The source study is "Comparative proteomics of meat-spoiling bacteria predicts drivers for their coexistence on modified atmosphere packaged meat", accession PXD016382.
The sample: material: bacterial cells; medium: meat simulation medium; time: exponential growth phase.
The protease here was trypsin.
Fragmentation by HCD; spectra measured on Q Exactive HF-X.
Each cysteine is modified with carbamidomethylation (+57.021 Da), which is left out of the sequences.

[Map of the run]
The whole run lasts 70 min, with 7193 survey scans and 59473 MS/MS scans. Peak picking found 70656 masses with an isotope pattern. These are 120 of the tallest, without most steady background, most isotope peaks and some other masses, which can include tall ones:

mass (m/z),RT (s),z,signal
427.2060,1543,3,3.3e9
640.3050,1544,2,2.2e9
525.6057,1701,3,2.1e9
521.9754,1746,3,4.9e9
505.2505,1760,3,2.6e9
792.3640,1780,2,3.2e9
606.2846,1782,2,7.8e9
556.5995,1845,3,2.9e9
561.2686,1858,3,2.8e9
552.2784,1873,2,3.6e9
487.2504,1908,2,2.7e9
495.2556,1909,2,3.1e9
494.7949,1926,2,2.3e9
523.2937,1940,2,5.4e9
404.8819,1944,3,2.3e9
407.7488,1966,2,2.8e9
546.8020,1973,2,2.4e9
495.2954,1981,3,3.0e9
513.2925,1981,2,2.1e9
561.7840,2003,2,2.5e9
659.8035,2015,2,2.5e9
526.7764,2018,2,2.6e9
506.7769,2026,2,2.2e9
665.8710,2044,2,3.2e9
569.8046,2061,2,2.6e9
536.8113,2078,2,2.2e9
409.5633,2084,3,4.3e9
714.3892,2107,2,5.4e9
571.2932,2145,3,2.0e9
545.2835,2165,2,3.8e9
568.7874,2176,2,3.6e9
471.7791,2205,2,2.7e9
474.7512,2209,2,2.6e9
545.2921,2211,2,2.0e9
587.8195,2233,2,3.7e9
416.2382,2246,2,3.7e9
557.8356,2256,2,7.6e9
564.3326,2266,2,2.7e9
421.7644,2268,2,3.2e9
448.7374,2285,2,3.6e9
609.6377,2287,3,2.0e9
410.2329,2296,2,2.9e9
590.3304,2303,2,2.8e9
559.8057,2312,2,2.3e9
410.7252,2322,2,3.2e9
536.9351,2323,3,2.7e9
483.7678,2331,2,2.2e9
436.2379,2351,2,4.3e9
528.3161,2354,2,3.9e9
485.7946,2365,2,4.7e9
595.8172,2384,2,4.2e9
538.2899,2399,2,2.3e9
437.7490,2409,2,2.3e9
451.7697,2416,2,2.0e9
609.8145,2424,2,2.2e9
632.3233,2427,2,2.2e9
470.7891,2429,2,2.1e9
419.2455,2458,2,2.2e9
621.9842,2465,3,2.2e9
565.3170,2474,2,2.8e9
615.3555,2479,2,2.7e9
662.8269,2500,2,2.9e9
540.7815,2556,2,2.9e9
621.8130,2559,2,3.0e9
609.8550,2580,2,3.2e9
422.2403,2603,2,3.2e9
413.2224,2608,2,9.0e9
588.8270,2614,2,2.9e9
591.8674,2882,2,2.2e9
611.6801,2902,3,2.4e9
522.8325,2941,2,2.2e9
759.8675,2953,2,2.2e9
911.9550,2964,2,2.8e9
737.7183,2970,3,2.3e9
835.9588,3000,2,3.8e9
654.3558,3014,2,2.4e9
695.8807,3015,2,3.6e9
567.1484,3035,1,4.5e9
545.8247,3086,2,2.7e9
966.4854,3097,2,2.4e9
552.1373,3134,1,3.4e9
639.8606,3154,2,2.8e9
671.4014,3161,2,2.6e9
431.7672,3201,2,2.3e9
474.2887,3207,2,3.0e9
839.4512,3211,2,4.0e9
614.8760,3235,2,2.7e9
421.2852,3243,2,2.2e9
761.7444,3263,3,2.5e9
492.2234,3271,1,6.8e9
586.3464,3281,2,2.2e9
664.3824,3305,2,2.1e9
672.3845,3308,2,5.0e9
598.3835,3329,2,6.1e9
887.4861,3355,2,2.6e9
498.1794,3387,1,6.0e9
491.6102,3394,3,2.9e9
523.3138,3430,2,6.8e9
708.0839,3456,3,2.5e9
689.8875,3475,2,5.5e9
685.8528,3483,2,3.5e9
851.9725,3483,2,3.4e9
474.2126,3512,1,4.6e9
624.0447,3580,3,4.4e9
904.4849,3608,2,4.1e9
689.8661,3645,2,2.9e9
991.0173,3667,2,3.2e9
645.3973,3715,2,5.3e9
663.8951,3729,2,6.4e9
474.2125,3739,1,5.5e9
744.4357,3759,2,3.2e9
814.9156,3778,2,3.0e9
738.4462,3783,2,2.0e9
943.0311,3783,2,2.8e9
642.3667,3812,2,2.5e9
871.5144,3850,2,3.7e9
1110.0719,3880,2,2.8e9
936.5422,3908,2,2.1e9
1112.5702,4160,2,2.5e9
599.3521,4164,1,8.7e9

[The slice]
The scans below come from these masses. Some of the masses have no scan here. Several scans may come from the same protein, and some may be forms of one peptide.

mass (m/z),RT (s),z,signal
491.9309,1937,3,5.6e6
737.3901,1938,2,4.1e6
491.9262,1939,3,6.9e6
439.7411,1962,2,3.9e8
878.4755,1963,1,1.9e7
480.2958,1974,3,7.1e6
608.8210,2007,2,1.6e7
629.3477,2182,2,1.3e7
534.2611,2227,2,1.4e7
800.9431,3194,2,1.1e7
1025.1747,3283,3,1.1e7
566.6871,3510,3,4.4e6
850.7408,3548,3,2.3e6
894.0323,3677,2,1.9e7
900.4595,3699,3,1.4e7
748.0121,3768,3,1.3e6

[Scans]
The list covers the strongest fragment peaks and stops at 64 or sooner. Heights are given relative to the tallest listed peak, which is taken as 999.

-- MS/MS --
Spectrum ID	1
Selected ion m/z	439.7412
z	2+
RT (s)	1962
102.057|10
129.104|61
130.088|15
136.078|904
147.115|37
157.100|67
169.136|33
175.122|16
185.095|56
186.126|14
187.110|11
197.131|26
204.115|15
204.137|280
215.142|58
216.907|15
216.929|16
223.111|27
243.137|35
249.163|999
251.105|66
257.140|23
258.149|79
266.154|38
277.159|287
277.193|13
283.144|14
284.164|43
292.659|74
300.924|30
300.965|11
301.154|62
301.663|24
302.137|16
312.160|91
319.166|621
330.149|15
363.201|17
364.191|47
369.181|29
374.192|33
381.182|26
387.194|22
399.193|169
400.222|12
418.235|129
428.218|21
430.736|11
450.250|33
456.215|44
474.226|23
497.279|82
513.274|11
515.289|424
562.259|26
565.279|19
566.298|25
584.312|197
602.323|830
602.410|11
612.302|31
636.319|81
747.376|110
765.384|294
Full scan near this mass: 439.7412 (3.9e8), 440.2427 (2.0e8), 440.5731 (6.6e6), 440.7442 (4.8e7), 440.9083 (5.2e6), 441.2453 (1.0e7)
Ions assigned: y1+ 147.115, y2+ 204.137, y3+ 319.166, y4+ 418.235, y7+ 765.384, b2+ 243.137, y1-H2O+ 129.104, y1-NH3+ 130.088, y2-H2O+ 186.126, y2-NH3+ 187.110, y3-H2O+ 301.154, y3-NH3+ 302.137, y4-H2O+ 400.222, y7-H2O+ 747.376, y7-H2O++ 374.192, a2+ 215.142, p-H2O++ 430.736, imm. E 102.057
Assignment: IEAFVDGK
Match probability: 99%

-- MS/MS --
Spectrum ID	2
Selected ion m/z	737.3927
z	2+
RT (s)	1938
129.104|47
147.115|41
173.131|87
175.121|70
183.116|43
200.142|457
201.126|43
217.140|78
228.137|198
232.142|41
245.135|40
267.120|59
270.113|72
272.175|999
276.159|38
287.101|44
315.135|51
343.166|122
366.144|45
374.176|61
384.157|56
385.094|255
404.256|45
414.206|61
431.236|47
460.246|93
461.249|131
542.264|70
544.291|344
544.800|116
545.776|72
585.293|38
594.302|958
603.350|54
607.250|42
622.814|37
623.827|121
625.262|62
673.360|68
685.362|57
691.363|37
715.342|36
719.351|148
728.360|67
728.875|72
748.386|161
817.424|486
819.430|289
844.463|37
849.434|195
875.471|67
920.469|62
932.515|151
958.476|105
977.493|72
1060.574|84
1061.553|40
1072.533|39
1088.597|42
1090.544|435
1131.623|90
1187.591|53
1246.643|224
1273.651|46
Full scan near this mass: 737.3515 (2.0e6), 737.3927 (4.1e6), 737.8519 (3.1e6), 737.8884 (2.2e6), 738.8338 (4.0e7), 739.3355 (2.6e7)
Ions assigned: y1+ 147.115, y2+ 276.159, y3+ 404.256, y5+ 603.350, y7+ 819.430, y8+ 932.515, y9+ 1060.574, y10+ 1131.623, y11+ 1246.643, y11++ 623.827, b2+ 228.137, b3+ 343.166, b4+ 414.206, b5+ 542.264, y1-H2O+ 129.104, a2+ 200.142, p-NH3++ 728.875, int. DAQ 315.135
Assignment: NIDAQISEAQKEK
Match probability: 99%

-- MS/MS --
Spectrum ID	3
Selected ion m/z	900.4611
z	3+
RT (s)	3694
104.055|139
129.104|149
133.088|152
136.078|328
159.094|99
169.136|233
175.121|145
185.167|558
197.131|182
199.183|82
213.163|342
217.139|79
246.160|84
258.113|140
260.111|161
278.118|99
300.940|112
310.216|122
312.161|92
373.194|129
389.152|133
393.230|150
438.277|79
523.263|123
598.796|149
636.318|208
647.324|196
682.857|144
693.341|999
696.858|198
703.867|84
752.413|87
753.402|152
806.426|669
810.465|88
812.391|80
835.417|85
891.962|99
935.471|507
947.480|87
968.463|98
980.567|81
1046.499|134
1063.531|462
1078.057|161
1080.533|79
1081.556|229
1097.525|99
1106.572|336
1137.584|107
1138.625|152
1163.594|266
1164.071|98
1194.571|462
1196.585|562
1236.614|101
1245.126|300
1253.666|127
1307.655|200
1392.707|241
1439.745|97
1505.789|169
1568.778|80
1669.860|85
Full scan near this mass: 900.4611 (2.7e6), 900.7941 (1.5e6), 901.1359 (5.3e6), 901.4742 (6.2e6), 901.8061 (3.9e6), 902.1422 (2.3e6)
Ions assigned: y1+ 175.121, y2+ 246.160, y3+ 393.230, y5+ 636.318, y6+ 693.341, y7+ 806.426, y8+ 935.471, y9+ 1063.531, y10+ 1194.571, y11+ 1307.655, y12++ 703.867, b8+ 968.463, b9+ 1081.556, b10+ 1196.585, b10++ 598.796, b11++ 647.324, b12+ 1392.707, b12++ 696.858, b13+ 1505.789, b13++ 753.402, b16++ 947.480, y9-NH3+ 1046.499, y9-H2O++ 523.263, int. PV-CO 169.136, int. PV 197.131, int. QE 258.113, int. MQ 260.111, int. PVL 310.216, int. DPV 312.161, int. LMQ 373.194, int. MQE 389.152, imm. M 104.055
Assignment: VDNFLNHQIDPVLMQEIGNEFAR
Match probability: 99%
Apparently also in the isolation window: LVYNGPFQLTEWDGTGLSWVYKK (3+), giving b2+ 213.163, y3+ 438.277, y6+ 810.465, y8+ 980.567, y11+ 1253.666, y12+ 1439.745

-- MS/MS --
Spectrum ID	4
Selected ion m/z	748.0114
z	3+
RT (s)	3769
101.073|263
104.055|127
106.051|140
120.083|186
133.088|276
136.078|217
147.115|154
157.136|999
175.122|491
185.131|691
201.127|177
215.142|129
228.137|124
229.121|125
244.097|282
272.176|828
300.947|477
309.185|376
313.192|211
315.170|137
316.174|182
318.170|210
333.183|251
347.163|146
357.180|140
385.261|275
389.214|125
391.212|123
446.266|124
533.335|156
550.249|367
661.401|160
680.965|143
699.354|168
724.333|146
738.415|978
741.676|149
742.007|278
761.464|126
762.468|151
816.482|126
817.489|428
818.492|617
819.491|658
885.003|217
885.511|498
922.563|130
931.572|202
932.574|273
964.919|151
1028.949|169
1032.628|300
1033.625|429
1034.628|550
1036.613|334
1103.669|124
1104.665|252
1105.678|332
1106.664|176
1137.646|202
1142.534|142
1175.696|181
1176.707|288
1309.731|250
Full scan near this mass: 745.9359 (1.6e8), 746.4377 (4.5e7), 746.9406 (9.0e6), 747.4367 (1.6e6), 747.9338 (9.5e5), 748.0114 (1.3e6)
Ions assigned: nothing assigned
Assignment: no peptide assigned

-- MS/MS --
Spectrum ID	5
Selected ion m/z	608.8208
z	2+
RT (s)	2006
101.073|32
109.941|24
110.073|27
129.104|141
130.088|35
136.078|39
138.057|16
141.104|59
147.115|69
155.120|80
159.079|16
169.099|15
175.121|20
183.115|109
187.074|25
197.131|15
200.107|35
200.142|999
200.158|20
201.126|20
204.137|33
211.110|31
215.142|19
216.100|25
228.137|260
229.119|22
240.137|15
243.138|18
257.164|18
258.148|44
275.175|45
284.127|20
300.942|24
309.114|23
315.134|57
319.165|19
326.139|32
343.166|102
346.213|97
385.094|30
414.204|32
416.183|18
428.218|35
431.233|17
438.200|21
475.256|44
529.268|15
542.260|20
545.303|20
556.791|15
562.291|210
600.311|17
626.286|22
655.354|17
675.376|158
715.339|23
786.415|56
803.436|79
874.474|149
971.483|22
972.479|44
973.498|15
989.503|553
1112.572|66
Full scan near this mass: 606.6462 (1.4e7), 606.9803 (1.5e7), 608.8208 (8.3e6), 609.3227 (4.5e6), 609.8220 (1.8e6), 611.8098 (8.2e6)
Compared with scan 2, the neutral mass is about 257.14 Da lighter. Shared peaks include that scan's b2+, b3+, b4+, b5+ and y1+. Moved by the same mass: scan 2's y5+ to 346.213 (y3+ here), y7+ to 562.291 (y5+ here), y8+ to 675.376 (y6+ here), y9+ to 803.436 (y7+ here), y10+ to 874.474 (y8+ here).
Ions assigned: y1+ 147.115, y2+ 275.175, y3+ 346.213, y4+ 475.256, y5+ 562.291, y6+ 675.376, y7+ 803.436, y8+ 874.474, y9+ 989.503, b2+ 228.137, b3+ 343.166, b4+ 414.204, b5+ 542.260, b6+ 655.354, y1-H2O+ 129.104, y1-NH3+ 130.088, y2-H2O+ 257.164, y2-NH3+ 258.148, y7-NH3+ 786.415, y9-H2O+ 971.483, y9-NH3+ 972.479, b2-NH3+ 211.110, b3-NH3+ 326.139, a2+ 200.142, p-NH3++ 600.311, int. DA-CO 159.079, int. IS-H2O 183.115, int. DA 187.074, int. AQ 200.107, int. IS 201.126, int. DAQ 315.134, int. SEAQ 416.183, int. IDAQ 428.218, imm. Q 101.073
Assignment: NIDAQISEAQK
Match probability: 99%

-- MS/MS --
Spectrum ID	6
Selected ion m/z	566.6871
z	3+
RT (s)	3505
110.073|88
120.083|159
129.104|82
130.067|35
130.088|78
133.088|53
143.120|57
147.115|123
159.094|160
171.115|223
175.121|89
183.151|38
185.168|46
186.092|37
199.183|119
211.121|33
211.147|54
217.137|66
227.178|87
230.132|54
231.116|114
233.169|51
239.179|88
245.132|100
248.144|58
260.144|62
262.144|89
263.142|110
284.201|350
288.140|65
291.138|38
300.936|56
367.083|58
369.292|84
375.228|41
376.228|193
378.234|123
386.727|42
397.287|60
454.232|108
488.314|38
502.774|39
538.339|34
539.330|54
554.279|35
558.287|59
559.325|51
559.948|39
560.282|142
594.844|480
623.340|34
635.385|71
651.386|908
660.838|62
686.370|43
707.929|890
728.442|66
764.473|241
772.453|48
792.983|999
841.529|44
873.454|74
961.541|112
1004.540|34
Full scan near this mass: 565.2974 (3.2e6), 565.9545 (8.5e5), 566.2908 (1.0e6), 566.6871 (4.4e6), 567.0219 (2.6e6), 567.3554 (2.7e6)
Ions assigned: y1+ 175.121, y4+ 623.340, y7+ 961.541, y8++ 559.325, y9++ 594.844, y10++ 651.386, y11++ 707.929, y12++ 764.473, y13++ 792.983, b2+ 171.115, b3+ 284.201, b4+ 397.287, a2+ 143.120, a4+ 369.292, int. PL-CO 183.151, int. LL-CO 199.183, int. PL 211.147, int. LL 227.178, imm. W 159.094
Assignment: IGLLIARPLQVWYR
Match probability: 99%
Apparently also in the isolation window: QFTWEMTHFLLDK (3+), giving y1+ 147.115, y2+ 262.144, y3+ 375.228, y4+ 488.314, y5+ 635.385, y8+ 1004.540

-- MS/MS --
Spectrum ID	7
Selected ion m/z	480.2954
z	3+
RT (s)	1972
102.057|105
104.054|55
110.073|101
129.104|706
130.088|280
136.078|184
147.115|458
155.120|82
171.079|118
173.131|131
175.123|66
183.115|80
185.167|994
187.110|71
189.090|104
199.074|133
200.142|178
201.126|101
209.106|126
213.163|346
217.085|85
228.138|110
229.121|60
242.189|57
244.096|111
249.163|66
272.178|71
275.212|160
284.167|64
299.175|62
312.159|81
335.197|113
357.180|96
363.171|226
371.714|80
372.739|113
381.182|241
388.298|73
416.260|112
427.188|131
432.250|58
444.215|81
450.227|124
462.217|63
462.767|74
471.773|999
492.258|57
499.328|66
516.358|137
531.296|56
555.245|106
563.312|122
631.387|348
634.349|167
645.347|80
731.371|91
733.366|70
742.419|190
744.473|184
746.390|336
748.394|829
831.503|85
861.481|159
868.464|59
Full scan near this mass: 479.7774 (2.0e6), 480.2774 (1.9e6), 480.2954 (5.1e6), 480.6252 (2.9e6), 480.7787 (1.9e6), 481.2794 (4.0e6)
Ions assigned: nothing assigned
Assignment: unassigned

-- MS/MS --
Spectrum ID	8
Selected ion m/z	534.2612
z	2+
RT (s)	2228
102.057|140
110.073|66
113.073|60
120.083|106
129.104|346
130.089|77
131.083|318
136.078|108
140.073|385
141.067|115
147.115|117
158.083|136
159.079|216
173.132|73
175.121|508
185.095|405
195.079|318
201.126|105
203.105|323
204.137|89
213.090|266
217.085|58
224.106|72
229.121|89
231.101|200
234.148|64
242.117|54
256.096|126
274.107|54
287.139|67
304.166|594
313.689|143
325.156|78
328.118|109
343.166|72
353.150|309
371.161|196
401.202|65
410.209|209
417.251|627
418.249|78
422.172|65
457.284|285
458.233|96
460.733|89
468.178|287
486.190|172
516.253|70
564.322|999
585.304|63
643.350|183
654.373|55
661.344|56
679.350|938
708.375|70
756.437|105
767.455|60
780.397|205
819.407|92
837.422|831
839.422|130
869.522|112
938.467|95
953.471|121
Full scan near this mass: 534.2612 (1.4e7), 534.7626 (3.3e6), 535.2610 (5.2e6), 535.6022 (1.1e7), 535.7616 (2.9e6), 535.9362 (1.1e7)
Ions assigned: y1+ 175.121, y2+ 304.166, y3+ 417.251, y4+ 564.322, y5+ 679.350, y6+ 780.397, y7+ 837.422, y8+ 938.467, b2+ 231.101, y2-NH3+ 287.139, y5-H2O+ 661.344, y7-H2O+ 819.407, y7-H2O++ 410.209, y8-H2O++ 460.733, b2-H2O+ 213.090, b4-H2O+ 371.161, b5-H2O+ 486.190, a1+ 102.057, a2+ 203.105, int. TG-CO 131.083, int. TG-H2O 141.067, int. TG 159.079, int. TD 217.085, int. GTD-H2O 256.096, int. GTD 274.107, imm. F 120.083
Assignment: ETGTDFIER
Match probability: 99%

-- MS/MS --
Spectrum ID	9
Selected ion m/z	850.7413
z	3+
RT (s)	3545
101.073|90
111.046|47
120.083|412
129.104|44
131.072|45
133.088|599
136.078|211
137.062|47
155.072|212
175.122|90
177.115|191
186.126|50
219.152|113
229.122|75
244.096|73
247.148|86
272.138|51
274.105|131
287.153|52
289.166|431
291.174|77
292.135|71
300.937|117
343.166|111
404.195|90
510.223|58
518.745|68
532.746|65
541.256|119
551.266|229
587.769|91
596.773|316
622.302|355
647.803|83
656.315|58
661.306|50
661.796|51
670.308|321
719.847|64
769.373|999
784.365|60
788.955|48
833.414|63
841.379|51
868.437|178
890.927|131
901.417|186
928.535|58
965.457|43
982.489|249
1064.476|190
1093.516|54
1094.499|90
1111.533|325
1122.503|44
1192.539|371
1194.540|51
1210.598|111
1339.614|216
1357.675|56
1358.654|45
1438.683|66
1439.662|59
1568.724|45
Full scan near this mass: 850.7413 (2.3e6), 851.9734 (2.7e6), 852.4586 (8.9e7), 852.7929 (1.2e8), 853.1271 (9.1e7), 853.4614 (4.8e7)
Ions assigned: y1+ 175.122, y2+ 289.166, y3+ 404.195, y4+ 551.266, y5+ 622.302, y6+ 769.373, y7+ 868.437, y8+ 982.489, y9+ 1111.533, y10+ 1210.598, y11+ 1357.675, b3+ 274.105, b8+ 901.417, b9+ 1064.476, b9++ 532.746, b10+ 1192.539, b10++ 596.773, b11+ 1339.614, b11++ 670.308, b12+ 1438.683, b12++ 719.847, b13++ 784.365, b15++ 890.927, y2-NH3+ 272.138, y8-NH3+ 965.457, y9-H2O+ 1093.516, y9-NH3+ 1094.499, b10-H2O++ 587.769, b11-H2O++ 661.306, b11-NH3++ 661.796, b19-NH3++ 1122.503, int. FV-CO 219.152, int. VE 229.122, int. EN 244.096, int. FV 247.148, int. YQ 292.135, int. VEN 343.166, imm. Q 101.073, imm. F 120.083, imm. Y 136.078
Assignment: SGEINRDEYQFVENVFAFDNR via the M+1 peak
Match probability: 99%

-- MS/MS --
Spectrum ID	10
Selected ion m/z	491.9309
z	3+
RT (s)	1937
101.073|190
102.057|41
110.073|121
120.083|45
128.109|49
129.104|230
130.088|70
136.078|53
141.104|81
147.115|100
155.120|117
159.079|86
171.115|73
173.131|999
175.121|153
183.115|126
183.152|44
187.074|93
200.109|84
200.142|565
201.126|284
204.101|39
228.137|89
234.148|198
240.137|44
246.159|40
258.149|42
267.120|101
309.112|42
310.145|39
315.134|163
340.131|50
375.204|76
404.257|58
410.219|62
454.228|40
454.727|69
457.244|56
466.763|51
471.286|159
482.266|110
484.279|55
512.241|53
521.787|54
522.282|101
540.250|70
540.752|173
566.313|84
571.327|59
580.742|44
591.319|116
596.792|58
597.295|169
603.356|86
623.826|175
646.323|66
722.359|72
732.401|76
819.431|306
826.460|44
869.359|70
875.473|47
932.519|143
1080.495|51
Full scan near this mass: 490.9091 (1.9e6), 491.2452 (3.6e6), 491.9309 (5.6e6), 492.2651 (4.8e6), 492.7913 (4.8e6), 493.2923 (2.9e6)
The same neutral mass as scan 2, at another charge and at about the same time. Shared peaks include scan 2's b2+, y1+, y3+, y5+, y7+, y8+ and y11++.
Ions assigned: y1+ 147.115, y3+ 404.257, y5+ 603.356, y6+ 732.401, y7+ 819.431, y7++ 410.219, y8+ 932.519, y8++ 466.763, y10++ 566.313, y11++ 623.826, b2+ 228.137, y1-H2O+ 129.104, y1-NH3+ 130.088, y2-H2O+ 258.149, y9-H2O++ 521.787, y9-NH3++ 522.282, a2+ 200.142, int. DAQ 315.134, int. EAQK 457.244, imm. Q 101.073, imm. E 102.057
Assignment: NIDAQISEAQKEK
Match probability: 99%

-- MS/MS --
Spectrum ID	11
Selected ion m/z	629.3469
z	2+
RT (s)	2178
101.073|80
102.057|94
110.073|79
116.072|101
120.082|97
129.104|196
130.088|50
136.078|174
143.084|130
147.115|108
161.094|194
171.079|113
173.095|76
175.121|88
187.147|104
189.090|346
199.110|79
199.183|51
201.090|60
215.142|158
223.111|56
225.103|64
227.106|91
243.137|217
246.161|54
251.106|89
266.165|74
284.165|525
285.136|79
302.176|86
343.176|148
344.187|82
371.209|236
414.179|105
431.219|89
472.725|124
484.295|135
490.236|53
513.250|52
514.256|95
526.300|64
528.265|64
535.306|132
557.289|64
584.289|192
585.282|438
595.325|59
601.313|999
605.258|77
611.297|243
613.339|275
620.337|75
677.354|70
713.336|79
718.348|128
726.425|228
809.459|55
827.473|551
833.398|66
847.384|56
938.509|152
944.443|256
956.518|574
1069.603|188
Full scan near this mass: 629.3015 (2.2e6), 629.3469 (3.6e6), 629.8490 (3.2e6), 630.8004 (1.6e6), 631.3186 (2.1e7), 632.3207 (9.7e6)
Ions assigned: y1+ 147.115, y3+ 371.209, y4+ 484.295, y5+ 613.339, y6+ 726.425, y7+ 827.473, y8+ 956.518, y9+ 1069.603, y9++ 535.306, b2+ 189.090, b3+ 302.176, b4+ 431.219, y1-H2O+ 129.104, y1-NH3+ 130.088, y2-H2O+ 266.165, y5-H2O+ 595.325, y7-H2O+ 809.459, y8-H2O+ 938.509, y9-H2O++ 526.300, b2-H2O+ 171.079, b3-H2O+ 284.165, b5-H2O+ 514.256, a2+ 161.094, p-H2O++ 620.337, int. TI-CO 187.147, int. TI 215.142, int. SH 225.103, int. IE 243.137, int. TIE 344.187, imm. E 102.057, imm. H 110.073
Assignment: STIETIEISHK
Match probability: 99%

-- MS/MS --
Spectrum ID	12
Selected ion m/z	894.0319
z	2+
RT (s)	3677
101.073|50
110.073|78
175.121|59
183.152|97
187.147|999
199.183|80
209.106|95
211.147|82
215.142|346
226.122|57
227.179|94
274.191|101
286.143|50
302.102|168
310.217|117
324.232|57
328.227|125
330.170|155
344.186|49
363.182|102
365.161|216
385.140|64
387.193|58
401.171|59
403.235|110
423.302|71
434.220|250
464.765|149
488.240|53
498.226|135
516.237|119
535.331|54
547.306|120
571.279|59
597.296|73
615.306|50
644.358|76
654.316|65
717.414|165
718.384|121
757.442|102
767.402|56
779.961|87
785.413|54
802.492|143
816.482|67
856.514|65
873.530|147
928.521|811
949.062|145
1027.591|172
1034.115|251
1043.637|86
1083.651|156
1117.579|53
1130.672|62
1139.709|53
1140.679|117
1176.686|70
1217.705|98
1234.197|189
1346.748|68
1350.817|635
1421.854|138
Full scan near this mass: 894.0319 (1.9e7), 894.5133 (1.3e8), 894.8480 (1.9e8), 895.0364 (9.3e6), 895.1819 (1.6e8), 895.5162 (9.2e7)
Ions assigned: y5+ 535.331, y8+ 802.492, y9+ 873.530, y11+ 1043.637, y12+ 1130.672, y13+ 1217.705, y14+ 1346.748, b2+ 227.179, b3+ 328.227, b3-H2O+ 310.217, b4-H2O+ 423.302, a2+ 199.183
Assignment: IITIESSGIAPAVFAGLK
Match probability: 90%

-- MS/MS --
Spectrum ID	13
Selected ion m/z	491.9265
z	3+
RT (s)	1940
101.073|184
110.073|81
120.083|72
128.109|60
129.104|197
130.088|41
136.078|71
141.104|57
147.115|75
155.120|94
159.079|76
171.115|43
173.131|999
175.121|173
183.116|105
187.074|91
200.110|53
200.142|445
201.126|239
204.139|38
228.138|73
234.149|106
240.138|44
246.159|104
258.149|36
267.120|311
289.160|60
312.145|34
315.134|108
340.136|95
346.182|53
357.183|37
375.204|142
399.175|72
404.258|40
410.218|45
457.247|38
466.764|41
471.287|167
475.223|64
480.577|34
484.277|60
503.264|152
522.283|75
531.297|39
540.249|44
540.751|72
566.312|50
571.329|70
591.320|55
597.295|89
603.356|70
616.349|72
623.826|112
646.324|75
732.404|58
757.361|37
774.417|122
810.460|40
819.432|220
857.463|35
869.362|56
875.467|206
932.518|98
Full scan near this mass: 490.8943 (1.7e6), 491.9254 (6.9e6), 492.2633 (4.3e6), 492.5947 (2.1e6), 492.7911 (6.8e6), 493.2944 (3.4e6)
Same neutral mass as scan 2, at another charge and at about the same time. Recurring here: scan 2's b2+, y1+, y3+, y5+, y7+, y8+ and y11++.
Ions assigned: y1+ 147.115, y3+ 404.258, y5+ 603.356, y6+ 732.404, y7+ 819.432, y7++ 410.218, y8+ 932.518, y8++ 466.764, y10++ 566.312, y11++ 623.826, b2+ 228.138, y1-H2O+ 129.104, y1-NH3+ 130.088, y2-H2O+ 258.149, y9-NH3++ 522.283, a2+ 200.142, imm. Q 101.073
Assignment: NIDAQISEAQKEK
Match probability: 90%

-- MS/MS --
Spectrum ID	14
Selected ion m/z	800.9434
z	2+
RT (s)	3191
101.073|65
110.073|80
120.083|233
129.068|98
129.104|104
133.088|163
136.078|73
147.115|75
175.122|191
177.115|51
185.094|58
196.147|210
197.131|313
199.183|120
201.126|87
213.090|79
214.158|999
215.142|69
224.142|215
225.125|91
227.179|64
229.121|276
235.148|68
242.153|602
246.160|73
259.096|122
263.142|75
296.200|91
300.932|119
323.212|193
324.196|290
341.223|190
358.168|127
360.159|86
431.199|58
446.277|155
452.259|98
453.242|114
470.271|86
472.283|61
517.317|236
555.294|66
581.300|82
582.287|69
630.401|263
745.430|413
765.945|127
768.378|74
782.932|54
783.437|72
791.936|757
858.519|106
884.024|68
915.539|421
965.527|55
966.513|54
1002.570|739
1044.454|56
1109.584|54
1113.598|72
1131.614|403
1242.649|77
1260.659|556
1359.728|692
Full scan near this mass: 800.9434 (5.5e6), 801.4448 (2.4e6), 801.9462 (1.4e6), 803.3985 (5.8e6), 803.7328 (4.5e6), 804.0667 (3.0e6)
Ions assigned: y1+ 175.122, y2+ 246.160, y4+ 446.277, y5+ 517.317, y6+ 630.401, y7+ 745.430, y8+ 858.519, y9+ 915.539, y10+ 1002.570, y11+ 1131.614, y12+ 1260.659, y13+ 1359.728, b2+ 242.153, b3+ 341.223, b4+ 470.271, y11-H2O+ 1113.598, y12-H2O+ 1242.649, b2-H2O+ 224.142, b2-NH3+ 225.125, b3-H2O+ 323.212, b3-NH3+ 324.196, b4-H2O+ 452.259, b4-NH3+ 453.242, b5-H2O+ 581.300, b5-NH3+ 582.287, a1+ 101.073, a2+ 214.158, p-H2O++ 791.936, int. SL 201.126, int. VE 229.121, int. EE 259.096, int. VEE 358.168
Assignment: QIVEESGIDIASLAR
Match probability: 99%

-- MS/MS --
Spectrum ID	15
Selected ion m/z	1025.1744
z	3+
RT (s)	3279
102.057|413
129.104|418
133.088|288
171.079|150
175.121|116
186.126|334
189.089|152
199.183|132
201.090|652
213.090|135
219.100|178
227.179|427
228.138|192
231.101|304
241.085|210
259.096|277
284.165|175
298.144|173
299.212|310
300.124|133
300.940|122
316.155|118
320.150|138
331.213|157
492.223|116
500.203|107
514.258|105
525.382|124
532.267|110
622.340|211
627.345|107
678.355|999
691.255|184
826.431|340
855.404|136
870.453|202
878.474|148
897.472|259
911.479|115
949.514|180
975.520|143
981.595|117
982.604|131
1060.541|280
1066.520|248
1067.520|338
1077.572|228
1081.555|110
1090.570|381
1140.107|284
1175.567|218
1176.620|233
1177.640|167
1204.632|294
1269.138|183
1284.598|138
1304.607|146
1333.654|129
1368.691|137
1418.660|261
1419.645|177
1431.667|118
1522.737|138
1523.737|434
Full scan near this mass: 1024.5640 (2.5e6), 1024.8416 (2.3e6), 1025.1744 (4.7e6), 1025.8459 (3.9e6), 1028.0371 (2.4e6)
Ions assigned: y2+ 219.100, y3+ 320.150, b2+ 189.089, b5+ 532.267, b12+ 1368.691, b15++ 870.453, b17++ 975.520, b19++ 1090.570, b20++ 1140.107, b21++ 1204.632, b22++ 1269.138, b23++ 1333.654, y2-H2O+ 201.090, b2-H2O+ 171.079, b3-H2O+ 284.165, b5-H2O+ 514.258, b6-H2O+ 627.345, b19-H2O++ 1081.555, imm. E 102.057
Assignment: STIETIEISHKELEEPLTEVEEESTEA via the M+1 peak
Match probability: 90%

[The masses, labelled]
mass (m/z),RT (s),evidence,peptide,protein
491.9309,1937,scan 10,NIDAQISEAQKEK,MarR family transcriptional regulator (A0A2R7ZUA6)
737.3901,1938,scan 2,NIDAQISEAQKEK,MarR family transcriptional regulator (A0A2R7ZUA6)
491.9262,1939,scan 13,NIDAQISEAQKEK,MarR family transcriptional regulator (A0A2R7ZUA6)
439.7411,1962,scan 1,IEAFVDGK,xpt
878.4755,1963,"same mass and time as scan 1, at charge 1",IEAFVDGK,xpt
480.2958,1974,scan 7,unknown,-
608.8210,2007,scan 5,NIDAQISEAQK,MarR family transcriptional regulator (A0A2R7ZUA6)
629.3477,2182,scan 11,STIETIEISHK,HlyC/CorC family transporter (A0A5F0MEP0)
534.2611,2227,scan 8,ETGTDFIER,MarR family transcriptional regulator (A0A2R7ZUA6)
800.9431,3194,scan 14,QIVEESGIDIASLAR,xpt
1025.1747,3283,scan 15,STIETIEISHKELEEPLTEVEEESTEA via the M+1 peak,HlyC/CorC family transporter (A0A5F0MEP0)
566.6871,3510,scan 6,IGLLIARPLQVWYR,HlyC/CorC family transporter (A0A5F0MEP0)
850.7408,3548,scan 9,SGEINRDEYQFVENVFAFDNR via the M+1 peak,HlyC/CorC family transporter (A0A5F0MEP0)
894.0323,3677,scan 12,IITIESSGIAPAVFAGLK,xpt
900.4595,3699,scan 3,VDNFLNHQIDPVLMQEIGNEFAR,xpt
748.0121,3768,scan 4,unknown,-

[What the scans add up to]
- Scans 1, 3, 12 and 14: 4 peptides of Xanthine phosphoribosyltransferase (xpt, A0A7Z8G5F6). These scans cover residues 22-44, 54-71 and 163-185 of its 194 residues.
- Scans 2, 5, 8, 10 and 13: 3 peptides of MarR family transcriptional regulator (CKN69_04055, A0A2R7ZUA6). These scans cover residues 103-115 and 141-149 of its 151 residues.
- Scans 6, 9, 11 and 15: 4 peptides of HlyC/CorC family transporter (CKN69_08490, A0A5F0MEP0). These scans cover residues 135-148, 195-215 and 425-451 of its 451 residues.